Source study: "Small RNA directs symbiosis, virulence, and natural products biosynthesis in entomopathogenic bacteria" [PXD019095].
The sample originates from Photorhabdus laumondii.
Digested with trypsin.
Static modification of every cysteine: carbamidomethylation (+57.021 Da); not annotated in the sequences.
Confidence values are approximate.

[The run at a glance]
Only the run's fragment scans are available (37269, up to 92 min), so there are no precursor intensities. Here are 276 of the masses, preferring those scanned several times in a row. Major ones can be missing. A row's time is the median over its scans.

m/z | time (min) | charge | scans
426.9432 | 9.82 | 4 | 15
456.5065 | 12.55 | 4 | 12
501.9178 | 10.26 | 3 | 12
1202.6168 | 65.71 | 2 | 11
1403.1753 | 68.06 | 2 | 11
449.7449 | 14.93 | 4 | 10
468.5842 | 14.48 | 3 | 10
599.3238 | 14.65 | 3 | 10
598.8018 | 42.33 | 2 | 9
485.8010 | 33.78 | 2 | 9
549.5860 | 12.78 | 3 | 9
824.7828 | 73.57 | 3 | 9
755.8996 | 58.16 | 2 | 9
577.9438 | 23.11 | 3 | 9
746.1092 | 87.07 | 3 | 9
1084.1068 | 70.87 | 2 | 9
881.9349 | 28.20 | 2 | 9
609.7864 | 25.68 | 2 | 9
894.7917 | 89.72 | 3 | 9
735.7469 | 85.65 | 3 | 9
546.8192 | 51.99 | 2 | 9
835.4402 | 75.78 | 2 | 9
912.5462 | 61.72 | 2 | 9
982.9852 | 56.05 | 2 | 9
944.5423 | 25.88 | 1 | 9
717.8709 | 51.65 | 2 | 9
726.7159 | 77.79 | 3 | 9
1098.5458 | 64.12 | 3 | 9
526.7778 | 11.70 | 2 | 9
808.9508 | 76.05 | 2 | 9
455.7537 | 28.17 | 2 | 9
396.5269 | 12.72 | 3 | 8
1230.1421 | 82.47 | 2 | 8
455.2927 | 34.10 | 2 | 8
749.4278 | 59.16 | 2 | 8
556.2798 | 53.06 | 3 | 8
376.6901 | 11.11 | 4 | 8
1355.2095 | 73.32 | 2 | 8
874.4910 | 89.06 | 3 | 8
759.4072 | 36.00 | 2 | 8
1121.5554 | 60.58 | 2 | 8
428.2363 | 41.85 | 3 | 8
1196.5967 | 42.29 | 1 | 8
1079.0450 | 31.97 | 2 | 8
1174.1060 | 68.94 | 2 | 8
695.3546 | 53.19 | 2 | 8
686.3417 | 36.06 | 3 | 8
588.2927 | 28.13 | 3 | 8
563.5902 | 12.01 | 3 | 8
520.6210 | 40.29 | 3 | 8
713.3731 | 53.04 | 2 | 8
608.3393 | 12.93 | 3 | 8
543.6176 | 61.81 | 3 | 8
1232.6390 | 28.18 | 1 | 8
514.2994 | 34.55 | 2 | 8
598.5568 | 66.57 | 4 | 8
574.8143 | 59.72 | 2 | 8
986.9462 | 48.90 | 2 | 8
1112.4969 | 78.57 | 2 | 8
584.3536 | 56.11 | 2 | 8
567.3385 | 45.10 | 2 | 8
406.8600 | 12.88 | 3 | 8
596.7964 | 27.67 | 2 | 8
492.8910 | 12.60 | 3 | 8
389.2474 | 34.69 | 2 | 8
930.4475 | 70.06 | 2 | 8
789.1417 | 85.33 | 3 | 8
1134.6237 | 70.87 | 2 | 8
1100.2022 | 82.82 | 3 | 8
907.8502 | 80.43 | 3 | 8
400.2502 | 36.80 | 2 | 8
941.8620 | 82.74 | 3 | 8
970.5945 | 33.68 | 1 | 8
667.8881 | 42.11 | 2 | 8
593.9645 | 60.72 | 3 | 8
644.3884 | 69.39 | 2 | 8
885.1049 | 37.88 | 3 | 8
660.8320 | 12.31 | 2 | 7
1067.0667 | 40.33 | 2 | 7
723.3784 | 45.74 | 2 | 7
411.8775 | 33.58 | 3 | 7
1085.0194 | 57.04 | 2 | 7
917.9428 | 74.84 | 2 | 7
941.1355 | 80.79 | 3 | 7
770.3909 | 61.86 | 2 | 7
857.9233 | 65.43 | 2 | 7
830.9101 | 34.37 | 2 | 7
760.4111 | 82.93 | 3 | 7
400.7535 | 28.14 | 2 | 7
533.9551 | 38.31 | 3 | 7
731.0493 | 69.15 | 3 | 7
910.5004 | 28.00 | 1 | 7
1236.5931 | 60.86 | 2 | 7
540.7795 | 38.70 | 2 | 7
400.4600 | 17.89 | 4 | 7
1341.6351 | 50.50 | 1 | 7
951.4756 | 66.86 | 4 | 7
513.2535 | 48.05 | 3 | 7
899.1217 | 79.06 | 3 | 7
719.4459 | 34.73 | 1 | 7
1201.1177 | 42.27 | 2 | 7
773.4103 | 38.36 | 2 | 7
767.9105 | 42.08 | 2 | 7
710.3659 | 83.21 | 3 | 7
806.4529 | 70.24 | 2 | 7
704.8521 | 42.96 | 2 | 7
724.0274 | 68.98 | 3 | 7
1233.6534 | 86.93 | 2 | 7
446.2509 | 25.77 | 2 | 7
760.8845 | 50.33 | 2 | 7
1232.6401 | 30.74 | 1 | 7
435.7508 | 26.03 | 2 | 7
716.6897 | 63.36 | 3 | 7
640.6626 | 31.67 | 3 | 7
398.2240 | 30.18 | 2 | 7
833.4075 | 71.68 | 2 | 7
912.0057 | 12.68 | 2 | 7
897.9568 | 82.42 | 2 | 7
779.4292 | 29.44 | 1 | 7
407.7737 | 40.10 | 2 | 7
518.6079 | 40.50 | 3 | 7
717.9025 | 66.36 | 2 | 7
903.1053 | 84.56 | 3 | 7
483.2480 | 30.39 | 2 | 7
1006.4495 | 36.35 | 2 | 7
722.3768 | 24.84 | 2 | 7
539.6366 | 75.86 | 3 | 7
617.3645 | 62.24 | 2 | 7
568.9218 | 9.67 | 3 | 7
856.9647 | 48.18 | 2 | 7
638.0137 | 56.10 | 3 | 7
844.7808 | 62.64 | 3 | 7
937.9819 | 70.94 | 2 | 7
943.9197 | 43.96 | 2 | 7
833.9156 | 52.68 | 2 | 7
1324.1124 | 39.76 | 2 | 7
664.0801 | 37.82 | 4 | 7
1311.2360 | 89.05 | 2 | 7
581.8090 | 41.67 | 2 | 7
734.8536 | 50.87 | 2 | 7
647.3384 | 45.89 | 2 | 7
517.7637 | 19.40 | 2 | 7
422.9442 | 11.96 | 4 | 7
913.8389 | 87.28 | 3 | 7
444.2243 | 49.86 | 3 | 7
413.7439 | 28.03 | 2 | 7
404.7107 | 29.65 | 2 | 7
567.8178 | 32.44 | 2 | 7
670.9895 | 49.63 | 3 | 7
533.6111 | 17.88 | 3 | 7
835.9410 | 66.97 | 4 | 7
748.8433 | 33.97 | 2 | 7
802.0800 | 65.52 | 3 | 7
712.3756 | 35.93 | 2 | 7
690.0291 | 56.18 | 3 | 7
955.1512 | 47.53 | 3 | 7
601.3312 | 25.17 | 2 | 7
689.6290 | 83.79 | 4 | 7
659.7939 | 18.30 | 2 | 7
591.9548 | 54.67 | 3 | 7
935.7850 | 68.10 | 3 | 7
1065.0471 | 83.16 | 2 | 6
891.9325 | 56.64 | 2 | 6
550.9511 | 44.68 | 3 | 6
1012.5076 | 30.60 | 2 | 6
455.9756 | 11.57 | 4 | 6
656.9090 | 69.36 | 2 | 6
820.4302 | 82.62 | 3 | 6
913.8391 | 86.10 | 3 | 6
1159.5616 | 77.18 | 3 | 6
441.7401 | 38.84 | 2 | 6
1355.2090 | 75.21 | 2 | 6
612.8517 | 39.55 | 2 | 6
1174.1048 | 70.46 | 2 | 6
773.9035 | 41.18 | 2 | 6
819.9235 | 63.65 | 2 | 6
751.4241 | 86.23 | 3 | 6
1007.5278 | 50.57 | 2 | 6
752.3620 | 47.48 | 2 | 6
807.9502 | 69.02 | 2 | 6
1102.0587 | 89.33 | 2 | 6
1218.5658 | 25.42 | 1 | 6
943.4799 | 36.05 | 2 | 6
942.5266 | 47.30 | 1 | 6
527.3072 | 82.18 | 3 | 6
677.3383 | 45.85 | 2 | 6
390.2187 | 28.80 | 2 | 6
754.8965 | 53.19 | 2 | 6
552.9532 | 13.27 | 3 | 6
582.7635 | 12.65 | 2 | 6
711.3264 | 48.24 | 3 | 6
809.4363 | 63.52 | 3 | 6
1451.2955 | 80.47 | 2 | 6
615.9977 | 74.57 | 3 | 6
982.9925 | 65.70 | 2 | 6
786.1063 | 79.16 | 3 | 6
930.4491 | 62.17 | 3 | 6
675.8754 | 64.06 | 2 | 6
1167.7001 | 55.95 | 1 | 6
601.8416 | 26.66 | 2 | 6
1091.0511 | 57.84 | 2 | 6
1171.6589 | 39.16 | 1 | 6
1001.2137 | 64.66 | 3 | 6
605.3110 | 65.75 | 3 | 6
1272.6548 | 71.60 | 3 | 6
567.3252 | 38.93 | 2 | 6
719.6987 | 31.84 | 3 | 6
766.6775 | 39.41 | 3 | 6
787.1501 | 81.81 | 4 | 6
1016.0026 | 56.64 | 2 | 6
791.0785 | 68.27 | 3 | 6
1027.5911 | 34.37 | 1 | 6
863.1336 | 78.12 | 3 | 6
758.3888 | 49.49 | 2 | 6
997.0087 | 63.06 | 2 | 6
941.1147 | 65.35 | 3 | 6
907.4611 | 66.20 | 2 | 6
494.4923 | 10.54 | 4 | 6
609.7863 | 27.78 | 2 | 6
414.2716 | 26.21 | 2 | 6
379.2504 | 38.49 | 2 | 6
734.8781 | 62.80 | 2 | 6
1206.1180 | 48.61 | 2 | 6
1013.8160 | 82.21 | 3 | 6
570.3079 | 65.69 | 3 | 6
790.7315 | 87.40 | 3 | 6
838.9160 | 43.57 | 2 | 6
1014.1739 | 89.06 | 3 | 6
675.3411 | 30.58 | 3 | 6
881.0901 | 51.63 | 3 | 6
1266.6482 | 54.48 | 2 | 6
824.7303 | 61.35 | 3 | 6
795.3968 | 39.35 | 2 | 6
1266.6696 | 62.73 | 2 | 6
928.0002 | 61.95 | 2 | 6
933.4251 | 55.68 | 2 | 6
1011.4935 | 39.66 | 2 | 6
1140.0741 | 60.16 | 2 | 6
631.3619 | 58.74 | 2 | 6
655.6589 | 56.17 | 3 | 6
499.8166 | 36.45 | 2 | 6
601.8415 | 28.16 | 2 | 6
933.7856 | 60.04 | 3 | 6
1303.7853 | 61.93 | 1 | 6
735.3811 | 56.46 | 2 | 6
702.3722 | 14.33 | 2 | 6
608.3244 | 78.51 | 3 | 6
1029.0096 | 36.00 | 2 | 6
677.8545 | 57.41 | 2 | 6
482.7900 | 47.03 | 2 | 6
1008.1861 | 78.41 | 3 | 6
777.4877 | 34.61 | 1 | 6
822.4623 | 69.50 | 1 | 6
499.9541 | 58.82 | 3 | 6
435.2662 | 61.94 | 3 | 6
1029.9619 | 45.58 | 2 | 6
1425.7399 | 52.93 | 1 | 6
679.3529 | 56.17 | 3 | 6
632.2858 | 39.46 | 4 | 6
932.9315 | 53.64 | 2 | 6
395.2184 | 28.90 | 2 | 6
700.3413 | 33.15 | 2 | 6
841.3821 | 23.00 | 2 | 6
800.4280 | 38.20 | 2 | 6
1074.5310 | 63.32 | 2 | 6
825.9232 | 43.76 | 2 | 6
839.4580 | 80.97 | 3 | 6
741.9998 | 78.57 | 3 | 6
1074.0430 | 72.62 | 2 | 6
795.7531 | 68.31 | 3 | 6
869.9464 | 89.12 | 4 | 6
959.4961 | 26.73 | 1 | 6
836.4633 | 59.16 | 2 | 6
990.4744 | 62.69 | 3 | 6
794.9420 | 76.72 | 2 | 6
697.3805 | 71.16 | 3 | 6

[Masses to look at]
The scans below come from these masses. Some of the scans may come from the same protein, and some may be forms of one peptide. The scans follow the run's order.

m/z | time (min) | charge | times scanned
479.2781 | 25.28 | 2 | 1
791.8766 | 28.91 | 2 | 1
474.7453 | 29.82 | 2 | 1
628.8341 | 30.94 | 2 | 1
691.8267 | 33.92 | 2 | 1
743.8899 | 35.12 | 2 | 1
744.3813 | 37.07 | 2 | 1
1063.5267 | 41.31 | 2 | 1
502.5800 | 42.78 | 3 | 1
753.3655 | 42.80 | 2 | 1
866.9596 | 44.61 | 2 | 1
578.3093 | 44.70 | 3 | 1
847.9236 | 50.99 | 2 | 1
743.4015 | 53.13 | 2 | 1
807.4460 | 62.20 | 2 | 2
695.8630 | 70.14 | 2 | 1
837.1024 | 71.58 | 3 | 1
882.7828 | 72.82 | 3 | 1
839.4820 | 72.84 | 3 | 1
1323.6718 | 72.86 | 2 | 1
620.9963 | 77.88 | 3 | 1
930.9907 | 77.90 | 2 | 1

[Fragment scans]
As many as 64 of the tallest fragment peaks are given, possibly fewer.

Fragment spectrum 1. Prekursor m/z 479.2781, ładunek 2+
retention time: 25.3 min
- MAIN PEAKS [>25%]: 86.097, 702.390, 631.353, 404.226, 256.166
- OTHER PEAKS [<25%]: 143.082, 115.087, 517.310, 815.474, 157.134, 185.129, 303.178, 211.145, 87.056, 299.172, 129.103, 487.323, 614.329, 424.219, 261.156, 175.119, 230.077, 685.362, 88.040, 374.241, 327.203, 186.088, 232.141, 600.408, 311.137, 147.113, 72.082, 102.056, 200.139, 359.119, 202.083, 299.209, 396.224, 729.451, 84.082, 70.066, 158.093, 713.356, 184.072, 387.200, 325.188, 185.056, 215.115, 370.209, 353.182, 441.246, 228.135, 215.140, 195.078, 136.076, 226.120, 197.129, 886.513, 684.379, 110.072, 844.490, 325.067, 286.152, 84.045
Fragment annotation:
m/z 86.097: imm L/I
m/z 702.390: y7
m/z 631.353: y6
m/z 404.226: y4
m/z 256.166: b3
m/z 143.082: b2
m/z 115.087: a2
m/z 517.310: y5
m/z 815.474: y8
m/z 157.134: internal-AL-CO
m/z 185.129: internal-AL
m/z 303.178: y3
m/z 87.056: imm N
m/z 299.172: internal-LAN
m/z 614.329: y6-NH3
m/z 424.219: b5-NH3
m/z 175.119: y1
m/z 685.362: y7-NH3
m/z 327.203: b4
m/z 186.088: internal-AN
m/z 232.141: y2
m/z 200.139: internal-NL-CO
m/z 299.209: a4
m/z 158.093: y1-NH3
m/z 387.200: y4-NH3
m/z 215.115: y2-NH3
m/z 370.209: internal-ALAN
m/z 441.246: b5
m/z 228.135: internal-NL
m/z 215.140: internal-LT
m/z 197.129: internal-LT-H2O
m/z 886.513: y9
m/z 684.379: y7-H2O
m/z 286.152: y3-NH3
Suggested sequence: AALANLTAGR (99%)
Likely also present: NDEILLNK [z=2] - y1 147.113, b2 230.077, y2 261.156, b3 359.119, y3 374.241, y4 487.323, y5 600.408, y6 729.451, y7 844.490

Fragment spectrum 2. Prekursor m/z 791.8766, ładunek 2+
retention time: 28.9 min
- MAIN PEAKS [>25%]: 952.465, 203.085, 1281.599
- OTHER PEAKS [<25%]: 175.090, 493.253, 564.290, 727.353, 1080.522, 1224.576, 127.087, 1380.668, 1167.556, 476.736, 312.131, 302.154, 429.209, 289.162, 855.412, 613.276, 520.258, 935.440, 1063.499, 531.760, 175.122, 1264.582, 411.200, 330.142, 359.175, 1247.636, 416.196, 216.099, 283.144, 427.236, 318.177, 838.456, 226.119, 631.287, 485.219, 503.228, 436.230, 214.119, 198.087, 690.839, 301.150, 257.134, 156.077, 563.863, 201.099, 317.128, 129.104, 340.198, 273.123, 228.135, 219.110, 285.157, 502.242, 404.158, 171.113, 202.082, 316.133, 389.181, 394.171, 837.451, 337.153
Fragment annotation:
m/z 952.465: y8
m/z 203.085: b2
m/z 1281.599: y12
m/z 175.090: a2
m/z 493.253: y4
m/z 564.290: y5
m/z 727.353: y6
m/z 1080.522: y9
m/z 1224.576: y11
m/z 1380.668: y13
m/z 1167.556: y10
m/z 476.736: y8++
m/z 302.154: b3
m/z 289.162: y2
m/z 855.412: y7
m/z 613.276: b7-H2O
m/z 935.440: y8-NH3
m/z 1063.499: y9-NH3
m/z 175.122: y1
m/z 1264.582: y12-NH3
m/z 330.142: internal-GGSQ
m/z 359.175: b4
m/z 416.196: b5
m/z 216.099: internal-SQ
m/z 226.119: internal-QP
m/z 631.287: b7
m/z 485.219: b6-H2O
m/z 503.228: b6
m/z 436.230: y3
m/z 214.119: internal-VGG
m/z 198.087: internal-SQ-H2O
m/z 690.839: y13++
m/z 301.150: internal-VGGS
m/z 273.123: internal-GSQ
m/z 202.082: internal-GGS
m/z 389.181: internal-PQY
Suggested sequence: AMVGGSQPQYAGFNR (99%)

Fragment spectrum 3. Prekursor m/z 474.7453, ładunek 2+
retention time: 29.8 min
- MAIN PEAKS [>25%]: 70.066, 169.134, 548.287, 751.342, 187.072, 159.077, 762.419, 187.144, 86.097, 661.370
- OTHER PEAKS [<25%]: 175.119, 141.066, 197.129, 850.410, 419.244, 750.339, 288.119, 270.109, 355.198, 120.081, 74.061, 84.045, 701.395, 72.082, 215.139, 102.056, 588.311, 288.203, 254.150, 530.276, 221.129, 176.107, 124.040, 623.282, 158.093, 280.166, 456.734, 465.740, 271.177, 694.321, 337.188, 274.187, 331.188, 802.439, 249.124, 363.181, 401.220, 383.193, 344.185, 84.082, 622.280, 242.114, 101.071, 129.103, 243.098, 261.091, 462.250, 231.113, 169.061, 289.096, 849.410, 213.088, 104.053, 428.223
Fragment annotation:
m/z 548.287: y4
m/z 187.072: b2
m/z 159.077: a2
m/z 762.419: y6
m/z 187.144: internal-TI-CO
m/z 86.097: imm L/I
m/z 661.370: y5
m/z 175.119: y1
m/z 197.129: internal-TI-H2O
m/z 419.244: y3
m/z 288.119: b3
m/z 270.109: b3-H2O
m/z 74.061: imm T
m/z 84.045: imm E-H2O
m/z 215.139: internal-TI
m/z 102.056: imm E
m/z 288.203: y2
m/z 530.276: y4-H2O
m/z 158.093: y1-NH3
m/z 465.740: precursor-H2O++
m/z 271.177: y2-NH3
m/z 331.188: y5++
m/z 383.193: b4-H2O
m/z 344.185: internal-ETI
m/z 261.091: internal-EM
m/z 169.061: b2-H2O
m/z 104.053: imm M
Suggested sequence: GETIEMLR (99%)

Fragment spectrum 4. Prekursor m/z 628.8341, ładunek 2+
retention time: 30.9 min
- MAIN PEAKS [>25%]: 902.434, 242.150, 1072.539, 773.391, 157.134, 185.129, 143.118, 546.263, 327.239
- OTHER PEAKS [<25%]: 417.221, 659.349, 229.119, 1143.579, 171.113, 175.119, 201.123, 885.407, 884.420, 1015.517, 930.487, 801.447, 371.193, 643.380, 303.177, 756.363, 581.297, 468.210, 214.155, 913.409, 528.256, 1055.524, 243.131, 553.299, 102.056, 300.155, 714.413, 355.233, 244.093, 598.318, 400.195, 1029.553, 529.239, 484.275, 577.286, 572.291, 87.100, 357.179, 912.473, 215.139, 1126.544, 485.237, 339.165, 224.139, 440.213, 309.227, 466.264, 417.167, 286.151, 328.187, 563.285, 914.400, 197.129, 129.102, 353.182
Fragment annotation:
m/z 902.434: y7
m/z 242.150: b3
m/z 1072.539: y9
m/z 773.391: y6
m/z 157.134: a2
m/z 185.129: b2
m/z 143.118: internal-GI-CO
m/z 546.263: y4
m/z 327.239: a4
m/z 417.221: y3
m/z 659.349: y5
m/z 1143.579: y10
m/z 171.113: internal-GI
m/z 175.119: y1
m/z 885.407: y7-NH3
m/z 884.420: y7-H2O
m/z 1015.517: y8
m/z 371.193: internal-AGIE
m/z 303.177: y2
m/z 756.363: y6-NH3
m/z 581.297: b6-NH3
m/z 214.155: a3
m/z 528.256: y4-H2O
m/z 243.131: internal-IE
m/z 102.056: imm E
m/z 300.155: internal-GIE
m/z 355.233: b4
m/z 244.093: internal-EN
m/z 598.318: b6
m/z 400.195: y3-NH3
m/z 529.239: y4-NH3
m/z 484.275: b5
m/z 572.291: y10++
m/z 357.179: internal-IEN
m/z 215.139: internal-IE-CO
m/z 1126.544: y10-NH3
m/z 485.237: internal-LENQ
m/z 339.165: internal-IEN-H2O
m/z 224.139: b3-H2O
m/z 466.264: b5-H2O
m/z 286.151: y2-NH3
m/z 563.285: y10-H2O++
Suggested sequence: LAGIENLENQR (99%)
Likely also present: DLVESAPNATLK [z=2] - b2 229.119, b3 328.187, y6 643.380, y7 714.413, y8 801.447, y9 930.487, y10 1029.553

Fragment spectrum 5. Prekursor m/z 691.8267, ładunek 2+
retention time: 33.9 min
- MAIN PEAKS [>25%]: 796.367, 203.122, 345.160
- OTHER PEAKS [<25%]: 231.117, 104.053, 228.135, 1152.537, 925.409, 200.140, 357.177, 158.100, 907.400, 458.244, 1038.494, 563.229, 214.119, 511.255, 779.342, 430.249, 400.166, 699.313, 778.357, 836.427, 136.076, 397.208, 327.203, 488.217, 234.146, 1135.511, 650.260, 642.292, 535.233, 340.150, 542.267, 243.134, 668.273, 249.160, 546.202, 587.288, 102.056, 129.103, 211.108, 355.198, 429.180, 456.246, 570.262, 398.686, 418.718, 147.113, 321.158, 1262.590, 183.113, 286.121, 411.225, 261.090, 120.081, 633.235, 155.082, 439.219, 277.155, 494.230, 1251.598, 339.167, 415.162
Fragment annotation:
m/z 796.367: y7
m/z 203.122: a2
m/z 345.160: b3
m/z 231.117: b2
m/z 104.053: imm M
m/z 228.135: internal-NL
m/z 1152.537: y10
m/z 925.409: y8
m/z 200.140: internal-NL-CO
m/z 357.177: internal-NLE
m/z 907.400: y8-H2O
m/z 458.244: b4
m/z 1038.494: y9
m/z 563.229: internal-PGMNY
m/z 214.119: internal-VN
m/z 511.255: y4
m/z 779.342: y7-NH3
m/z 430.249: a4
m/z 400.166: internal-PGMN
m/z 699.313: y6
m/z 778.357: y7-H2O
m/z 136.076: imm Y
m/z 397.208: y3
m/z 327.203: internal-VNL
m/z 234.146: y2
m/z 1135.511: y10-NH3
m/z 650.260: internal-PGMNYS
m/z 642.292: y5
m/z 243.134: internal-LE
m/z 587.288: b5
m/z 102.056: imm E
m/z 129.103: y1-H2O
m/z 456.246: internal-VNLE
m/z 570.262: b5-NH3
m/z 398.686: y7++
m/z 147.113: y1
m/z 286.121: internal-PGM
m/z 155.082: internal-PG
m/z 494.230: y4-NH3
m/z 1251.598: y11
m/z 339.167: internal-NLE-H2O
m/z 415.162: internal-EPGM
Suggested sequence: MVNLEPGMNYSK (99%)

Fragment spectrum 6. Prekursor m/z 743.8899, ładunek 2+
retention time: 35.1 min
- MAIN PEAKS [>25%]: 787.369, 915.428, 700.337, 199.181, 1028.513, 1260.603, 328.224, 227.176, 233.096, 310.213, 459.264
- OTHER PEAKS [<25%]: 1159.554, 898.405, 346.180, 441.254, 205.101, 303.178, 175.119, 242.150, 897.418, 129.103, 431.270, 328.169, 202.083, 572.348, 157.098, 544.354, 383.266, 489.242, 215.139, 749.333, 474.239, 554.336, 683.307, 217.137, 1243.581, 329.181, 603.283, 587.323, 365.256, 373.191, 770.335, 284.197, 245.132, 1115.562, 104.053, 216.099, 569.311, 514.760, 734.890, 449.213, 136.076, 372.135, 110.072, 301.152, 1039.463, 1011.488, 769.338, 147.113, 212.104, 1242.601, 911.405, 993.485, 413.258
Fragment annotation:
m/z 787.369: y7
m/z 915.428: y8
m/z 700.337: y6
m/z 199.181: a2
m/z 1028.513: y9
m/z 1260.603: y11
m/z 328.224: b3
m/z 227.176: b2
m/z 233.096: internal-TM
m/z 310.213: b3-H2O
m/z 459.264: b4
m/z 1159.554: y10
m/z 898.405: y8-NH3
m/z 346.180: internal-ITM
m/z 441.254: b4-H2O
m/z 205.101: internal-TM-CO
m/z 303.178: y2
m/z 175.119: y1
m/z 242.150: internal-LQ
m/z 897.418: y8-H2O
m/z 431.270: a4
m/z 328.169: internal-ITM-H2O
m/z 572.348: b5
m/z 544.354: a5
m/z 489.242: y4
m/z 215.139: internal-IT
m/z 474.239: internal-TMLQ
m/z 554.336: b5-H2O
m/z 683.307: y6-NH3
m/z 217.137: internal-ML-CO
m/z 1243.581: y11-NH3
m/z 329.181: internal-LQS
m/z 603.283: y5
m/z 373.191: internal-MLQ
m/z 245.132: internal-ML
m/z 104.053: imm M
m/z 216.099: internal-QS
m/z 514.760: y9++
m/z 449.213: y8-H2O++
m/z 1011.488: y9-NH3
m/z 212.104: internal-PN
m/z 1242.601: y11-H2O
Suggested sequence: LITMLQSPNGEQR (99%)

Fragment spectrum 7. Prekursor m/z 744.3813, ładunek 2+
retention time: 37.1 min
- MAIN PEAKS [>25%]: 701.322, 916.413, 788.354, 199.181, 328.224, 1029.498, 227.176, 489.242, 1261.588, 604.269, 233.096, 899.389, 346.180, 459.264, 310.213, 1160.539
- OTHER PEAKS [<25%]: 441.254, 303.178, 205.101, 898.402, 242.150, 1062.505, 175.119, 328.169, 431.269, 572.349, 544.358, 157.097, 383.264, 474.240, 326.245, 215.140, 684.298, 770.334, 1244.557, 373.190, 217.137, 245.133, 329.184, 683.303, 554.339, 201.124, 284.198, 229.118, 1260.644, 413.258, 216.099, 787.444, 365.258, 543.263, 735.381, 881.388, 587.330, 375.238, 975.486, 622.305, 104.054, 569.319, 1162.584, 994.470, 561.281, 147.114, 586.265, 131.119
Compared with scan 6, this peptide measures about 0.98 Da heavier. Recurring here: scan 6's b2, b3, b4, b5, y1, y2 and y4. Moved by the same mass: that scan's y5 to 604.269, y6 to 701.322, y7 to 788.354, y8 to 916.413, y9 to 1029.498.
Fragment annotation:
m/z 701.322: y6
m/z 916.413: y8
m/z 788.354: y7
m/z 199.181: a2
m/z 328.224: b3
m/z 1029.498: y9
m/z 227.176: b2
m/z 489.242: y4
m/z 1261.588: y11
m/z 604.269: y5
m/z 233.096: internal-TM
m/z 899.389: y8-NH3
m/z 346.180: internal-ITM
m/z 459.264: b4
m/z 310.213: b3-H2O
m/z 1160.539: y10
m/z 441.254: b4-H2O
m/z 303.178: y2
m/z 205.101: internal-TM-CO
m/z 898.402: y8-H2O
m/z 242.150: internal-LQ
m/z 175.119: y1
m/z 328.169: internal-ITM-H2O
m/z 431.269: a4
m/z 572.349: b5
m/z 544.358: a5
m/z 474.240: internal-TMLQ
m/z 215.140: internal-IT
m/z 684.298: y6-NH3
m/z 1244.557: y11-NH3
m/z 373.190: internal-MLQ
m/z 217.137: internal-ML-CO
m/z 245.133: internal-ML
m/z 329.184: internal-LQS
m/z 554.339: b5-H2O
m/z 216.099: internal-QS
m/z 787.444: b7
m/z 735.381: precursor-H2O++
m/z 104.054: imm M
m/z 586.265: y5-H2O
Suggested sequence: LITMLQSPN(deam)GEQR (98%)

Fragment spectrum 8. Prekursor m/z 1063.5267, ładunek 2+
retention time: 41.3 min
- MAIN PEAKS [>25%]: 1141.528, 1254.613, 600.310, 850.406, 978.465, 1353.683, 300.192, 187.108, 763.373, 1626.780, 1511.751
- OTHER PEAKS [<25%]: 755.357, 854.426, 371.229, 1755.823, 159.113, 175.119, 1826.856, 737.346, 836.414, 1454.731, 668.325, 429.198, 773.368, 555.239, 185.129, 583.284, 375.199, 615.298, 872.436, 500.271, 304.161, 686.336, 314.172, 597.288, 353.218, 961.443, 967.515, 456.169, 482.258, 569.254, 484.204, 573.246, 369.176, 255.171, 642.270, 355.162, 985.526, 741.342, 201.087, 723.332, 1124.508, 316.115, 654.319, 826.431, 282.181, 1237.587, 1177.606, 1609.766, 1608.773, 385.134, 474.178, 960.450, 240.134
Fragment annotation:
m/z 1141.528: y9
m/z 1254.613: y10
m/z 600.310: y5
m/z 850.406: y7
m/z 978.465: y8
m/z 1353.683: y11
m/z 300.192: b3
m/z 187.108: b2
m/z 763.373: y6
m/z 1626.780: y14
m/z 1511.751: y13
m/z 755.357: b8-H2O
m/z 854.426: b9-H2O
m/z 371.229: b4
m/z 1755.823: y15
m/z 159.113: a2
m/z 175.119: y1
m/z 1826.856: y16
m/z 1454.731: y12
m/z 429.198: internal-IAED
m/z 773.368: b8
m/z 185.129: internal-IA
m/z 583.284: y5-NH3
m/z 375.199: y3
m/z 615.298: b6
m/z 872.436: b9
m/z 500.271: b5
m/z 304.161: y2
m/z 314.172: internal-IAE
m/z 597.288: b6-H2O
m/z 353.218: b4-H2O
m/z 961.443: y8-NH3
m/z 967.515: b10-H2O
m/z 482.258: b5-H2O
m/z 985.526: b10
m/z 201.087: internal-AE
m/z 1124.508: y9-NH3
m/z 316.115: internal-AED
m/z 282.181: b3-H2O
m/z 1237.587: y10-NH3
m/z 1609.766: y14-H2O 13C
m/z 1608.773: y14-H2O
m/z 960.450: y8-H2O
Suggested sequence: SVIAEDGTVIYQSYPQAER (99%)

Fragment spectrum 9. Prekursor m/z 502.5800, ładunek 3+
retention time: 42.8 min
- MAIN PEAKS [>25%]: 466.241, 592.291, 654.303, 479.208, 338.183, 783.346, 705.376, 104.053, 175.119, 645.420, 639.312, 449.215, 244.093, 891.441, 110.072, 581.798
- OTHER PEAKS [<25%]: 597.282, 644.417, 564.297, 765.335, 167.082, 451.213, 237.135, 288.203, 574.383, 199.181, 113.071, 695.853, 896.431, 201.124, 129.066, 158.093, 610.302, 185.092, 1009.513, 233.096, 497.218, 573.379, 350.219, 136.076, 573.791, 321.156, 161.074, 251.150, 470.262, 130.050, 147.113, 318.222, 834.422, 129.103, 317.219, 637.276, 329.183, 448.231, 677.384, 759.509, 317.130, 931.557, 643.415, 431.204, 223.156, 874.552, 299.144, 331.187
Fragment annotation:
m/z 466.241: y3
m/z 592.291: b5-H2O
m/z 654.303: y5
m/z 479.208: b4-H2O
m/z 338.183: y2
m/z 783.346: y6
m/z 705.376: b6-H2O
m/z 104.053: imm M
m/z 175.119: y1
m/z 449.215: y3-NH3
m/z 891.441: b8-H2O
m/z 110.072: imm H
m/z 597.282: y4
m/z 765.335: y6-H2O
m/z 237.135: internal-VH
m/z 896.431: y7
m/z 158.093: y1-NH3
m/z 610.302: b5
m/z 1009.513: y8
m/z 233.096: a2
m/z 497.218: b4
m/z 350.219: internal-VHL
m/z 136.076: imm Y
m/z 573.791: y9++
m/z 321.156: y2-NH3
m/z 251.150: internal-HL
m/z 834.422: b7-H2O
m/z 637.276: y5-NH3
m/z 448.231: y3-H2O
m/z 317.130: internal-GMQ
m/z 223.156: internal-HL-CO
m/z 299.144: y4++
Suggested sequence: EMVHLLEGMQYR (99%)

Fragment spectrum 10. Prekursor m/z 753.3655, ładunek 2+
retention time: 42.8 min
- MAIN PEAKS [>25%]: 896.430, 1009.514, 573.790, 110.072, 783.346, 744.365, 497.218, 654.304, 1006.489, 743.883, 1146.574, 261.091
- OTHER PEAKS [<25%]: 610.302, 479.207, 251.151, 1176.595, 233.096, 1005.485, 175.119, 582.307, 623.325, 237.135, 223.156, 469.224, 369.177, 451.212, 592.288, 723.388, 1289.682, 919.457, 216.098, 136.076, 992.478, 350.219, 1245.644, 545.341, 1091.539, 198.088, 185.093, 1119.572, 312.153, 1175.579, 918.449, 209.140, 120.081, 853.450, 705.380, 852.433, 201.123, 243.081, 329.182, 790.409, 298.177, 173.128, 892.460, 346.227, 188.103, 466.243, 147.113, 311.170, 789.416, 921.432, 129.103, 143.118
Same neutral mass as scan 9, in a different charge state and at about the same time. The peaks in common include scan 9's b5, y1, y3, y5, y6, y7, y8 and y9++.
Fragment annotation:
m/z 896.430: y7
m/z 1009.514: y8
m/z 573.790: y9++
m/z 110.072: imm H
m/z 783.346: y6
m/z 744.365: precursor-H2O++
m/z 497.218: b4
m/z 654.304: y5
m/z 1146.574: y9
m/z 261.091: b2
m/z 610.302: b5
m/z 479.207: b4-H2O
m/z 251.151: internal-HL
m/z 233.096: a2
m/z 175.119: y1
m/z 582.307: a5
m/z 623.325: y10++
m/z 237.135: internal-VH
m/z 223.156: internal-HL-CO
m/z 469.224: a4
m/z 592.288: b5-H2O
m/z 723.388: b6
m/z 136.076: imm Y
m/z 350.219: internal-VHL
m/z 1245.644: y10
m/z 209.140: internal-VH-CO
m/z 853.450: b7 13C
m/z 705.380: b6-H2O
m/z 852.433: b7
m/z 243.081: b2-H2O
m/z 466.243: y3
Suggested sequence: EMVHLLEGMQYR (99%)
Likely also present: QSLGLSEEDSLGLR [z=2] - b2 216.098, b3 329.182, y5 545.341, y7 789.416, y8 918.449, y9 1005.485, y11 1175.579

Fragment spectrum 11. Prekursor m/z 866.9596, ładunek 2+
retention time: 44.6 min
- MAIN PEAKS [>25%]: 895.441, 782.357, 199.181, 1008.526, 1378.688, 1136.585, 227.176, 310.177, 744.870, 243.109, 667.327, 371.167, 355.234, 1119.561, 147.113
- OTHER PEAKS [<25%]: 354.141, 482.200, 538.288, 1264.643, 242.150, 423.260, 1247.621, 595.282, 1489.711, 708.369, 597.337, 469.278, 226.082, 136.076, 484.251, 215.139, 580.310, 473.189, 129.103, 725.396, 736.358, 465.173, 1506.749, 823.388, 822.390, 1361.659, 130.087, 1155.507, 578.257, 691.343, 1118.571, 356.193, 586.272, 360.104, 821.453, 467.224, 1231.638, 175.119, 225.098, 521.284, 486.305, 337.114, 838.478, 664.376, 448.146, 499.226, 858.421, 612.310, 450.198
Fragment annotation:
m/z 895.441: y7
m/z 782.357: y6
m/z 199.181: a2
m/z 1008.526: y8
m/z 1378.688: y11
m/z 1136.585: y9
m/z 227.176: b2
m/z 310.177: y2
m/z 744.870: y12-H2O++
m/z 243.109: internal-QN
m/z 667.327: y5
m/z 371.167: internal-QNQ
m/z 355.234: b3
m/z 1119.561: y9-NH3
m/z 147.113: y1
m/z 538.288: y4
m/z 1264.643: y10
m/z 242.150: internal-LQ
m/z 423.260: y3
m/z 1247.621: y10-NH3
m/z 1489.711: y12-NH3
m/z 708.369: b6-NH3
m/z 597.337: b5
m/z 469.278: b4
m/z 136.076: imm Y
m/z 484.251: internal-LQNQ
m/z 580.310: b5-NH3
m/z 473.189: internal-IDED
m/z 129.103: y1-H2O
m/z 725.396: b6
m/z 1506.749: y12
m/z 1361.659: y11-NH3
m/z 130.087: y1-NH3
m/z 1118.571: y9-H2O
m/z 356.193: internal-LQN
m/z 360.104: internal-DED
m/z 821.453: b7-NH3
m/z 838.478: b7
m/z 499.226: internal-QNQQ
Suggested sequence: LLQNQQIIDEDLYK (99%)

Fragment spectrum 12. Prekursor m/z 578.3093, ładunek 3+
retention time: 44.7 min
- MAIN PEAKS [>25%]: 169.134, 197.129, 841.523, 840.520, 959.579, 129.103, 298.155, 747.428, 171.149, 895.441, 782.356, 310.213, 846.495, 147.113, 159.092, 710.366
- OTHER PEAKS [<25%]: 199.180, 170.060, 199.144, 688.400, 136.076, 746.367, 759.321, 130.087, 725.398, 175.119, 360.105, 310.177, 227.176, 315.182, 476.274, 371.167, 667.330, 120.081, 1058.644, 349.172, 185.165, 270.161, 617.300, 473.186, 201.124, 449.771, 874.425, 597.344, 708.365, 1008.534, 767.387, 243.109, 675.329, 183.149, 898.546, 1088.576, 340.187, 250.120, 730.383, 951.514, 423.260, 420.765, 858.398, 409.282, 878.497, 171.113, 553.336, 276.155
Same neutral mass as scan 11, in a different charge state and at about the same time. The peaks in common include scan 11's b6, y1, y2, y3, y5, y6, y7 and y8.
Fragment annotation:
m/z 129.103: y1-H2O
m/z 895.441: y7
m/z 782.356: y6
m/z 147.113: y1
m/z 199.180: a2
m/z 136.076: imm Y
m/z 130.087: y1-NH3
m/z 725.398: b6
m/z 310.177: y2
m/z 227.176: b2
m/z 667.330: y5
m/z 708.365: b6-NH3
m/z 1008.534: y8
m/z 423.260: y3
Suggested sequence: LLQNQQIIDEDLYK (99%)

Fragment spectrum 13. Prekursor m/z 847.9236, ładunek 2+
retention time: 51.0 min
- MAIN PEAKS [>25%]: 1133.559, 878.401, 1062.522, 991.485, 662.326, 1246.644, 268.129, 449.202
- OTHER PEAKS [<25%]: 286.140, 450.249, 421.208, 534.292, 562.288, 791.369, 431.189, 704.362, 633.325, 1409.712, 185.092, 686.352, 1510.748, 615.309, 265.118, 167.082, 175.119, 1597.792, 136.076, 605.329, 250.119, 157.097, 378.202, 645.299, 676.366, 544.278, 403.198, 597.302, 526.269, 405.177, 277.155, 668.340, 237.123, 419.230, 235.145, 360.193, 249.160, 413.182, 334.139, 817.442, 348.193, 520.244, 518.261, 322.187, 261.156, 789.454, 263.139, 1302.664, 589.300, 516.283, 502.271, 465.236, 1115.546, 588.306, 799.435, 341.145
Fragment annotation:
m/z 1133.559: y10
m/z 878.401: y7
m/z 1062.522: y9
m/z 991.485: y8
m/z 662.326: y5
m/z 1246.644: y11
m/z 268.129: b3-H2O
m/z 449.202: b4
m/z 286.140: b3
m/z 450.249: y3
m/z 421.208: a4
m/z 534.292: a5
m/z 562.288: b5
m/z 791.369: y6
m/z 431.189: b4-H2O
m/z 704.362: b7
m/z 633.325: b6
m/z 1409.712: y12
m/z 185.092: b2
m/z 686.352: b7-H2O
m/z 1510.748: y13
m/z 615.309: b6-H2O
m/z 265.118: internal-TY
m/z 167.082: b2-H2O
m/z 175.119: y1
m/z 1597.792: y14
m/z 136.076: imm Y
m/z 605.329: a6
m/z 157.097: a2
m/z 378.202: internal-TYL
m/z 645.299: y5-NH3
m/z 676.366: a7
m/z 544.278: b5-H2O
m/z 277.155: internal-YL
m/z 237.123: internal-TY-CO
m/z 419.230: internal-YLAA
m/z 360.193: internal-TYL-H2O
m/z 249.160: internal-YL-CO
m/z 817.442: b8
m/z 348.193: internal-YLA
m/z 322.187: y2
m/z 789.454: a8
m/z 465.236: internal-STYL
m/z 1115.546: y10-H2O
m/z 799.435: b8-H2O
m/z 341.145: internal-PDQ
Suggested sequence: PSTYLAALSEPDQFR (99%)

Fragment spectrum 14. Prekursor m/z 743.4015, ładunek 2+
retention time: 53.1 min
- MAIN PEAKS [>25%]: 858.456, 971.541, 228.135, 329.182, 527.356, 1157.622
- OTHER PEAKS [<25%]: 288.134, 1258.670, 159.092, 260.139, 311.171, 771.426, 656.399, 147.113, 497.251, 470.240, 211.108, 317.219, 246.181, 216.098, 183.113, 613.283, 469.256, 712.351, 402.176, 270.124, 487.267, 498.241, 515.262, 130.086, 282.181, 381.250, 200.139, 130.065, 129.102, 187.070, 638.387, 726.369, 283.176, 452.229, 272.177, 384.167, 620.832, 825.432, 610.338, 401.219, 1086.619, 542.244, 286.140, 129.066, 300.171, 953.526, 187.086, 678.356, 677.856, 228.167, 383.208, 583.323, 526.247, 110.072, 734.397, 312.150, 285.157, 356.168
Fragment annotation:
m/z 858.456: y8
m/z 971.541: y9
m/z 228.135: b2
m/z 329.182: b3
m/z 527.356: y5
m/z 1157.622: y10
m/z 288.134: internal-TW
m/z 1258.670: y11
m/z 159.092: imm W
m/z 260.139: internal-TW-CO
m/z 311.171: b3-H2O
m/z 771.426: y7
m/z 656.399: y6
m/z 147.113: y1
m/z 497.251: b4-H2O
m/z 211.108: b2-NH3
m/z 317.219: y3
m/z 246.181: y2
m/z 216.098: internal-NT
m/z 402.176: internal-NTW
m/z 270.124: internal-TW-H2O
m/z 487.267: a4
m/z 515.262: b4
m/z 130.086: y1-NH3
m/z 282.181: internal-PLA
m/z 381.250: internal-PLAV
m/z 200.139: a2
m/z 129.102: y1-H2O
m/z 638.387: y6-H2O
m/z 272.177: internal-WL-CO
m/z 384.167: internal-NTW-H2O
m/z 620.832: y11-H2O++
m/z 610.338: b5-H2O
m/z 401.219: internal-TWL
m/z 300.171: internal-WL
m/z 953.526: y9-H2O
m/z 678.356: y12-H2O++ 13C
m/z 677.856: y12-H2O++
m/z 228.167: y2-H2O
m/z 383.208: internal-TWL-H2O
m/z 734.397: precursor-H2O++
Suggested sequence: LNTWLSDEPLAVK (99%)

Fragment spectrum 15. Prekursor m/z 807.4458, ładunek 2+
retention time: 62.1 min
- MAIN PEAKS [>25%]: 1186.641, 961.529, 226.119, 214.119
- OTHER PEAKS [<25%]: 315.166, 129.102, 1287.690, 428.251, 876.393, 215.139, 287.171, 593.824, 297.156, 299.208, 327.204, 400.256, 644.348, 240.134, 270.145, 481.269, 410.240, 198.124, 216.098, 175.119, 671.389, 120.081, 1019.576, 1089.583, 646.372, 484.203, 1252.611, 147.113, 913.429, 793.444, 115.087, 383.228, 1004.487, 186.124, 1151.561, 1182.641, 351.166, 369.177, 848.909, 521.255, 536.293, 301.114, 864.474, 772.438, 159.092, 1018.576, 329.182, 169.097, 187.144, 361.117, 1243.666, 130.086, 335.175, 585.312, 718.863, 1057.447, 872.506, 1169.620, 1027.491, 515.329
Fragment annotation:
m/z 1186.641: y10
m/z 961.529: y8
m/z 226.119: internal-PQ
m/z 214.119: b3
m/z 1287.690: y11
m/z 428.251: b5
m/z 215.139: internal-IT
m/z 593.824: y10++
m/z 297.156: internal-QPA
m/z 299.208: a4
m/z 327.204: b4
m/z 400.256: a5
m/z 644.348: y11++
m/z 481.269: y8++
m/z 410.240: b5-H2O
m/z 198.124: internal-PQ-CO
m/z 175.119: y1
m/z 120.081: imm F
m/z 1089.583: y9
m/z 646.372: y5
m/z 793.444: y6
m/z 186.124: a3
m/z 864.474: y7
m/z 169.097: internal-PA
m/z 187.144: internal-IT-CO
m/z 585.312: y10-NH3++
m/z 1169.620: y10-NH3
m/z 515.329: y4
Suggested sequence: GGVITPQPAFMQLVR (99%)

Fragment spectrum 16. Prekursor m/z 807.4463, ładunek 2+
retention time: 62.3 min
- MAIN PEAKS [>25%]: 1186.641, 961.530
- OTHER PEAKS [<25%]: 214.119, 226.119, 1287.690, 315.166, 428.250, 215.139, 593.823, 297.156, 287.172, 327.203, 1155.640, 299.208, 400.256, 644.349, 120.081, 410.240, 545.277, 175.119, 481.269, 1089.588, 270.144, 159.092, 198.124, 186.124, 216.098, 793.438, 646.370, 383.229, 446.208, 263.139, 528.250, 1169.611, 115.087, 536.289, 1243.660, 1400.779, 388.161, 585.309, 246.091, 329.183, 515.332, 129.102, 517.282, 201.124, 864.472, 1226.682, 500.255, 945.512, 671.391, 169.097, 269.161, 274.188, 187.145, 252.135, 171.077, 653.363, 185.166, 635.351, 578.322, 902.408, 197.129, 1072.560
The same precursor as scan 15 and at about the same time. Shared peaks include scan 15's y7, y8, y8++, y9, y10, y10++, y11 and y11++.
Fragment annotation:
m/z 1186.641: y10
m/z 961.530: y8
m/z 214.119: b3
m/z 226.119: internal-PQ
m/z 1287.690: y11
m/z 428.250: b5
m/z 215.139: internal-IT
m/z 593.823: y10++
m/z 297.156: internal-QPA
m/z 327.203: b4
m/z 299.208: a4
m/z 400.256: a5
m/z 644.349: y11++
m/z 120.081: imm F
m/z 410.240: b5-H2O
m/z 175.119: y1
m/z 481.269: y8++
m/z 1089.588: y9
m/z 198.124: internal-PQ-CO
m/z 186.124: a3
m/z 793.438: y6
m/z 646.370: y5
m/z 1169.611: y10-NH3
m/z 1400.779: y12
m/z 585.309: y10-NH3++
m/z 515.332: y4
m/z 864.472: y7
m/z 169.097: internal-PA
m/z 274.188: y2
m/z 187.145: internal-IT-CO
m/z 653.363: b7
m/z 635.351: b7-H2O
m/z 197.129: internal-IT-H2O
m/z 1072.560: y9-NH3
Suggested sequence: GGVITPQPAFMQLVR (99%)

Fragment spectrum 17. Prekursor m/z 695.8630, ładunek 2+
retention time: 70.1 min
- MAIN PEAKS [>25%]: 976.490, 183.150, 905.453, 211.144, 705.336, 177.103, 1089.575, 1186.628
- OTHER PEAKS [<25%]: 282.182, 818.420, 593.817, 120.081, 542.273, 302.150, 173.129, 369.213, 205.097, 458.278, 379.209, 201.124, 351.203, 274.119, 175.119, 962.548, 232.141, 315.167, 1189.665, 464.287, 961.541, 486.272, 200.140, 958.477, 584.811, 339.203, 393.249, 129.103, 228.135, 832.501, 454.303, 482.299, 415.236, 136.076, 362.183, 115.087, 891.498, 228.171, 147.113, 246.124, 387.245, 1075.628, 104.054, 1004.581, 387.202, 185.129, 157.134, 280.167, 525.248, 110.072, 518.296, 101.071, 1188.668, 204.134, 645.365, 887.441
Fragment annotation:
m/z 976.490: y8
m/z 183.150: internal-PL-CO
m/z 905.453: y7
m/z 211.144: internal-PL
m/z 705.336: y5
m/z 177.103: a2
m/z 1089.575: y9
m/z 1186.628: y10
m/z 282.182: internal-PLA
m/z 818.420: y6
m/z 593.817: y10++
m/z 120.081: imm F
m/z 542.273: y4
m/z 302.150: b3
m/z 173.129: internal-SL-CO
m/z 369.213: internal-PLAS
m/z 205.097: b2
m/z 458.278: a5
m/z 379.209: y3
m/z 201.124: internal-SL
m/z 175.119: y1
m/z 232.141: y2
m/z 486.272: b5
m/z 958.477: y8-H2O
m/z 584.811: y10-H2O++
m/z 482.299: internal-PLASL
m/z 415.236: b4
m/z 136.076: imm Y
m/z 362.183: y3-NH3
m/z 387.245: a4
m/z 185.129: internal-LA
m/z 157.134: internal-LA-CO
m/z 525.248: y4-NH3
m/z 645.365: internal-PLASLY
m/z 887.441: y7-H2O
Suggested sequence: GFPLASLYYFGR (99%)

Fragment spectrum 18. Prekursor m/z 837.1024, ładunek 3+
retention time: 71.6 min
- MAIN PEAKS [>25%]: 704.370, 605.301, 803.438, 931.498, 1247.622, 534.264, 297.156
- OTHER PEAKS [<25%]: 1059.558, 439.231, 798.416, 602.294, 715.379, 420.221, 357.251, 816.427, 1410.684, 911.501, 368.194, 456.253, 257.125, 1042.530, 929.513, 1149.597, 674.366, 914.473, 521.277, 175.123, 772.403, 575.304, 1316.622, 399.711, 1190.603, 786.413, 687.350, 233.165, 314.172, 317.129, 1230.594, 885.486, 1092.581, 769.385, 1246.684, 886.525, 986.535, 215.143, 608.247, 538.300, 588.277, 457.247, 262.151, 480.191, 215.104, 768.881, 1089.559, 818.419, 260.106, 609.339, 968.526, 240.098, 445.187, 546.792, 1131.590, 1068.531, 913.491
Fragment annotation:
m/z 704.370: y7
m/z 605.301: y6
m/z 803.438: y8
m/z 931.498: y9
m/z 1247.622: y12
m/z 534.264: y5
m/z 297.156: internal-PAQ
m/z 1059.558: y10
m/z 439.231: internal-PAQAA
m/z 602.294: internal-PAQAAY
m/z 420.221: y4
m/z 1410.684: y13
m/z 368.194: internal-PAQA
m/z 257.125: internal-QQ
m/z 1042.530: y10-NH3
m/z 914.473: y9-NH3
m/z 521.277: b6-NH3
m/z 772.403: b8
m/z 1190.603: y11
m/z 786.413: y8-NH3
m/z 687.350: y7-NH3
m/z 317.129: internal-GMQ
m/z 1230.594: y12-NH3
m/z 885.486: b9
m/z 986.535: b10
m/z 215.143: internal-LT
m/z 538.300: b6
m/z 588.277: y6-NH3
m/z 457.247: y9-H2O++
m/z 262.151: y2
m/z 480.191: internal-YGMQ
m/z 260.106: internal-MQ
m/z 609.339: b7
m/z 968.526: b10-H2O
m/z 445.187: internal-GMQQ
m/z 913.491: y9-H2O
Suggested sequence: AVPAQAAYLTLYGMQQVVANGTSR (99%)

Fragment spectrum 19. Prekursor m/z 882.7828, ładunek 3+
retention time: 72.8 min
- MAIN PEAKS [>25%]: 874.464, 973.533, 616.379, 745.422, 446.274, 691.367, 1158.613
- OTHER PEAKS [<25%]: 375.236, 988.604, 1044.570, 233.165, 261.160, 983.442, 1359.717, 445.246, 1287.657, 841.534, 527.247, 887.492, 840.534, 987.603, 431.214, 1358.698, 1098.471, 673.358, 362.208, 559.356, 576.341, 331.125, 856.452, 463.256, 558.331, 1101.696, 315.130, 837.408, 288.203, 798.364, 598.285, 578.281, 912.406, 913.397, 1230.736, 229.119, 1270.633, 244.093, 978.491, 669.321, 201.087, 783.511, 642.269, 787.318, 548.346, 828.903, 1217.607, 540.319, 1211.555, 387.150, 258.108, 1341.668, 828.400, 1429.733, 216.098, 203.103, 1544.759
Fragment annotation:
m/z 874.464: y8
m/z 973.533: y9
m/z 616.379: y6
m/z 745.422: y7
m/z 446.274: y4
m/z 691.367: b6
m/z 1158.613: y11
m/z 375.236: y3
m/z 1044.570: y10
m/z 233.165: a2
m/z 261.160: b2
m/z 1359.717: y13 13C
m/z 445.246: b4-H2O
m/z 1287.657: y12
m/z 527.247: internal-PVSQD
m/z 887.492: b8
m/z 431.214: internal-TTLD
m/z 1358.698: y13
m/z 673.358: b6-H2O
m/z 362.208: b3
m/z 559.356: y5
m/z 576.341: b5
m/z 331.125: internal-SQD
m/z 856.452: y8-H2O
m/z 463.256: b4
m/z 558.331: b5-H2O
m/z 315.130: internal-QDA
m/z 288.203: y2
m/z 598.285: internal-PVSQDA
m/z 229.119: internal-LD
m/z 1270.633: b12-H2O
m/z 244.093: internal-QD
m/z 978.491: y19++
m/z 201.087: internal-AE
m/z 548.346: a5
m/z 828.903: y16-NH3++ 13C
m/z 1217.607: b11
m/z 387.150: internal-DAAE
m/z 258.108: internal-DAA
m/z 1341.668: b13-H2O
m/z 828.400: y16-NH3++
m/z 1429.733: y14
m/z 216.098: internal-SQ
m/z 203.103: internal-TT
m/z 1544.759: y15
Suggested sequence: IFTTLDPVSQDAAENAVEEGIASLR (99%)

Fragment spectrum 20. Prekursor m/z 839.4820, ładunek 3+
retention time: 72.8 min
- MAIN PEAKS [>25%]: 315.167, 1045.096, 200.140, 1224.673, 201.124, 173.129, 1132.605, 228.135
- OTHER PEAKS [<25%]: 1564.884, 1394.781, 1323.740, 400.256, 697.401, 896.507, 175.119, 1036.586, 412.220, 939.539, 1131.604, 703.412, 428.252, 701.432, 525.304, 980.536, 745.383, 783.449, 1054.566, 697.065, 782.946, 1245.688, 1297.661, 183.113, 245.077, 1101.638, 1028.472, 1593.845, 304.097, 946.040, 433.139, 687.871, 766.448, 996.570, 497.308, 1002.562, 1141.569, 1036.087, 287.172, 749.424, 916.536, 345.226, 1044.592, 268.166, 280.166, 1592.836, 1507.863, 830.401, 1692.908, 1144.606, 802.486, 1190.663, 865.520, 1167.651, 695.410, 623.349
Fragment annotation:
m/z 315.167: b3
m/z 1045.096: y20++
m/z 200.140: internal-LN-CO
m/z 1224.673: y11
m/z 201.124: b2
m/z 173.129: a2
m/z 228.135: internal-LN
m/z 1564.884: y15
m/z 1394.781: y13
m/z 1323.740: y12
m/z 400.256: a4
m/z 896.507: y17++
m/z 175.119: y1
m/z 1036.586: y20-H2O++ 13C
m/z 412.220: internal-PTVN
m/z 939.539: y8
m/z 703.412: y6
m/z 428.252: b4
m/z 525.304: b5
m/z 783.449: y15++ 13C
m/z 1054.566: y9
m/z 782.946: y15++
m/z 183.113: b2-H2O
m/z 1101.638: y21++
m/z 946.040: y18++
m/z 996.570: y19++
m/z 497.308: a5
m/z 1036.087: y20-H2O++
m/z 287.172: a3
m/z 1507.863: y14
m/z 802.486: y7
m/z 1167.651: y10
Suggested sequence: SLNIPTVNLGLAVGLDHVSNTLIR (99%)

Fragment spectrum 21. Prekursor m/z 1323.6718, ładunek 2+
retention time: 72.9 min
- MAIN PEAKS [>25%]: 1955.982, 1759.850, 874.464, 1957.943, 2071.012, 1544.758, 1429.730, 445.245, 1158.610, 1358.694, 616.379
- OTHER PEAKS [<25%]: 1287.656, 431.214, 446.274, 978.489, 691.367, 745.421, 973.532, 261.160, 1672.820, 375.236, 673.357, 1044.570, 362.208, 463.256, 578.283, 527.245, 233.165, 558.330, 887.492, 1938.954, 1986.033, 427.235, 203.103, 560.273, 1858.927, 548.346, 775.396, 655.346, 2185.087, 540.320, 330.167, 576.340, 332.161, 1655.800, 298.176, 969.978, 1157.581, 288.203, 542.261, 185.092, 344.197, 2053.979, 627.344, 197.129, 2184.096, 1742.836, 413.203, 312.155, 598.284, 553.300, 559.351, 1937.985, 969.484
The same neutral mass as scan 19, in a different charge state and at about the same time. Recurring here: that scan's y9, y10, y11, y12, y13, y14, y15 and y19++.
Fragment annotation:
m/z 1955.982: y19
m/z 1759.850: y17
m/z 874.464: y8
m/z 2071.012: y20
m/z 1544.758: y15
m/z 1429.730: y14
m/z 445.245: b4-H2O
m/z 1158.610: y11
m/z 1358.694: y13
m/z 616.379: y6
m/z 1287.656: y12
m/z 431.214: internal-TTLD
m/z 446.274: y4
m/z 978.489: y19++
m/z 691.367: b6
m/z 745.421: y7
m/z 973.532: y9
m/z 261.160: b2
m/z 1672.820: y16
m/z 375.236: y3
m/z 673.357: b6-H2O
m/z 1044.570: y10
m/z 362.208: b3
m/z 463.256: b4
m/z 527.245: internal-PVSQD
m/z 233.165: a2
m/z 558.330: b5-H2O
m/z 887.492: b8
m/z 1938.954: y19-NH3
m/z 203.103: internal-TT
m/z 1858.927: y18
m/z 548.346: a5
m/z 2185.087: y21 13C
m/z 330.167: internal-TLD
m/z 576.340: b5
m/z 1655.800: b16-H2O
m/z 969.978: y19-NH3++
m/z 288.203: y2
m/z 185.092: internal-TT-H2O
m/z 344.197: b3-H2O
m/z 2053.979: y20-NH3
m/z 197.129: internal-PV
m/z 2184.096: y21
m/z 1742.836: y17-NH3
m/z 312.155: internal-DPV
m/z 598.284: internal-PVSQDA
m/z 969.484: y19-H2O++
Suggested sequence: IFTTLDPVSQDAAENAVEEGIASLR (99%)

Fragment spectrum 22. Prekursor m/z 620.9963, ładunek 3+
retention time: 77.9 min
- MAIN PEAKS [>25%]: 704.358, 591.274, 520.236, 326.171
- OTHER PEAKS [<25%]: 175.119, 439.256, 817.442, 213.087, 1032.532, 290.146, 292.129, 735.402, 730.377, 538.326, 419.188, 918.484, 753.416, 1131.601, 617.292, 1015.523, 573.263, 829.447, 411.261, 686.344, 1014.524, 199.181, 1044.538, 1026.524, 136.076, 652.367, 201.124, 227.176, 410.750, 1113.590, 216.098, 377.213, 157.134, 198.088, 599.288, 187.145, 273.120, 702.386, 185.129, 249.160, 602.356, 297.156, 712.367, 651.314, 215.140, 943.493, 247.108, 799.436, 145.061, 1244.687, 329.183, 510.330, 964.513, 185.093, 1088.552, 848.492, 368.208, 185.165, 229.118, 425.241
Fragment annotation:
m/z 704.358: y6
m/z 591.274: y5
m/z 520.236: y4
m/z 326.171: internal-PDL
m/z 175.119: y1
m/z 439.256: internal-PDLL
m/z 817.442: y7
m/z 213.087: internal-PD
m/z 1032.532: y9
m/z 290.146: y2
m/z 292.129: b3
m/z 730.377: b7
m/z 538.326: internal-PDLLV
m/z 419.188: y3
m/z 918.484: y8
m/z 1131.601: y10
m/z 617.292: b6
m/z 1015.523: y9-H2O 13C
m/z 573.263: y5-H2O
m/z 829.447: b8
m/z 686.344: y6-H2O
m/z 1014.524: y9-H2O
m/z 199.181: internal-LL-CO
m/z 1044.538: b10
m/z 1026.524: b10-H2O
m/z 652.367: internal-PDLLVN
m/z 201.124: internal-DL-CO
m/z 227.176: internal-LL
m/z 1113.590: y10-H2O
m/z 216.098: internal-NT
m/z 157.134: internal-LA-CO
m/z 198.088: internal-NT-H2O
m/z 599.288: b6-H2O
m/z 187.145: internal-TL-CO
m/z 273.120: y2-NH3
m/z 702.386: a7
m/z 185.129: internal-LA
m/z 712.367: b7-H2O
m/z 215.140: internal-TL
m/z 943.493: b9
m/z 799.436: y7-H2O
m/z 145.061: b2
m/z 1244.687: y11
m/z 329.183: internal-NTL
m/z 185.093: internal-PD-CO
m/z 229.118: internal-DL
Suggested sequence: SGFPDLLVNTLLATEDR (99%)

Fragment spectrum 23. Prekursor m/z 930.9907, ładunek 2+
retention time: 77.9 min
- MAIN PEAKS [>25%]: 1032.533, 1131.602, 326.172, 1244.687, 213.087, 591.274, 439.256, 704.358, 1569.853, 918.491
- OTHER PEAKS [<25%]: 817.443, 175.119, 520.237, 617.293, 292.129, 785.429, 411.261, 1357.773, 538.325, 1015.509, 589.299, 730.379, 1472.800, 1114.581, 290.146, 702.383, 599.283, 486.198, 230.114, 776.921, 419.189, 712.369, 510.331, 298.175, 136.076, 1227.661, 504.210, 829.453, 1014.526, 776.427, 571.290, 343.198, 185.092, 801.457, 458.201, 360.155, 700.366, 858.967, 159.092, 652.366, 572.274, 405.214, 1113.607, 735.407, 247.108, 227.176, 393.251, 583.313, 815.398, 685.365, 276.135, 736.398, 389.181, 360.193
Same neutral mass as scan 22, at another charge and at about the same time. The peaks in common include scan 22's y4, y5, y6, y7, y8, y9, y10 and y11.
Fragment annotation:
m/z 1032.533: y9
m/z 1131.602: y10
m/z 326.172: internal-PDL
m/z 1244.687: y11
m/z 213.087: internal-PD
m/z 591.274: y5
m/z 439.256: internal-PDLL
m/z 704.358: y6
m/z 1569.853: y14
m/z 918.491: y8
m/z 817.443: y7
m/z 175.119: y1
m/z 520.237: y4
m/z 617.293: b6
m/z 292.129: b3
m/z 785.429: y14++
m/z 1357.773: y12
m/z 538.325: internal-PDLLV
m/z 1015.509: y9-NH3
m/z 589.299: a6
m/z 730.379: b7
m/z 1472.800: y13
m/z 1114.581: y10-NH3
m/z 290.146: y2
m/z 702.383: a7
m/z 599.283: b6-H2O
m/z 486.198: b5-H2O
m/z 776.921: y14-NH3++
m/z 419.189: y3
m/z 712.369: b7-H2O
m/z 1227.661: y11-NH3
m/z 504.210: b5
m/z 829.453: b8
m/z 1014.526: y9-H2O
m/z 776.427: y14-H2O++
m/z 185.092: internal-PD-CO
m/z 801.457: a8
m/z 360.155: internal-FPD
m/z 858.967: y15++
m/z 652.366: internal-PDLLVN
m/z 227.176: internal-LL
m/z 389.181: b4
Suggested sequence: SGFPDLLVNTLLATEDR (99%)

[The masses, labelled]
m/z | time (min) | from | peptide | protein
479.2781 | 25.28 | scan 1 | AALANLTAGR | mrcB
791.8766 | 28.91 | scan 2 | AMVGGSQPQYAGFNR | mrcB
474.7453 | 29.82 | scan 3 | GETIEMLR | mrcB
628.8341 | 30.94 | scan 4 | LAGIENLENQR | mrcB
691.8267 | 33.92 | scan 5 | MVNLEPGMNYSK | mrcB
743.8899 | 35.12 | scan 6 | LITMLQSPNGEQR | mrcB
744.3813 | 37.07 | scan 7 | LITMLQSPN(deam)GEQR | mrcB
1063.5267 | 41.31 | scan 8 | SVIAEDGTVIYQSYPQAER | mrcB
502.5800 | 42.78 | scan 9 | EMVHLLEGMQYR | mrcB
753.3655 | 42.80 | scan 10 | EMVHLLEGMQYR | mrcB
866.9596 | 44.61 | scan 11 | LLQNQQIIDEDLYK | mrcB
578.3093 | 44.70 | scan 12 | LLQNQQIIDEDLYK | mrcB
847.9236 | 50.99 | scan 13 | PSTYLAALSEPDQFR | mrcB
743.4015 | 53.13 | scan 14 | LNTWLSDEPLAVK | mrcB
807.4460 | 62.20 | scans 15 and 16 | GGVITPQPAFMQLVR | mrcB
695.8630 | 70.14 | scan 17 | GFPLASLYYFGR | mrcB
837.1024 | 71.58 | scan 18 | AVPAQAAYLTLYGMQQVVANGTSR | mrcB
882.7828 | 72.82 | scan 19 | IFTTLDPVSQDAAENAVEEGIASLR | mrcB
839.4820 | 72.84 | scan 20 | SLNIPTVNLGLAVGLDHVSNTLIR | mrcB
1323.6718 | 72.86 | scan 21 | IFTTLDPVSQDAAENAVEEGIASLR | mrcB
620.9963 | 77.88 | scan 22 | SGFPDLLVNTLLATEDR | mrcB
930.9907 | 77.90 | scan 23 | SGFPDLLVNTLLATEDR | mrcB

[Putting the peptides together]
- Scans 1, 2, 3, 4, 5, 6, 7, 8, 9, 10, 11, 12, 13, 14, 15, 16, 17, 18, 19, 20, 21, 22 and 23: 17 peptides of Penicillin-binding protein 1B (mrcB, A0A6L9JU33). These scans cover residues 110-121, 123-134, 149-156, 180-190, 201-213, 219-235, 251-260, 326-337, 379-392, 405-419, 438-462, 486-500, 514-541, 570-593 and 640-682 of its 818 residues.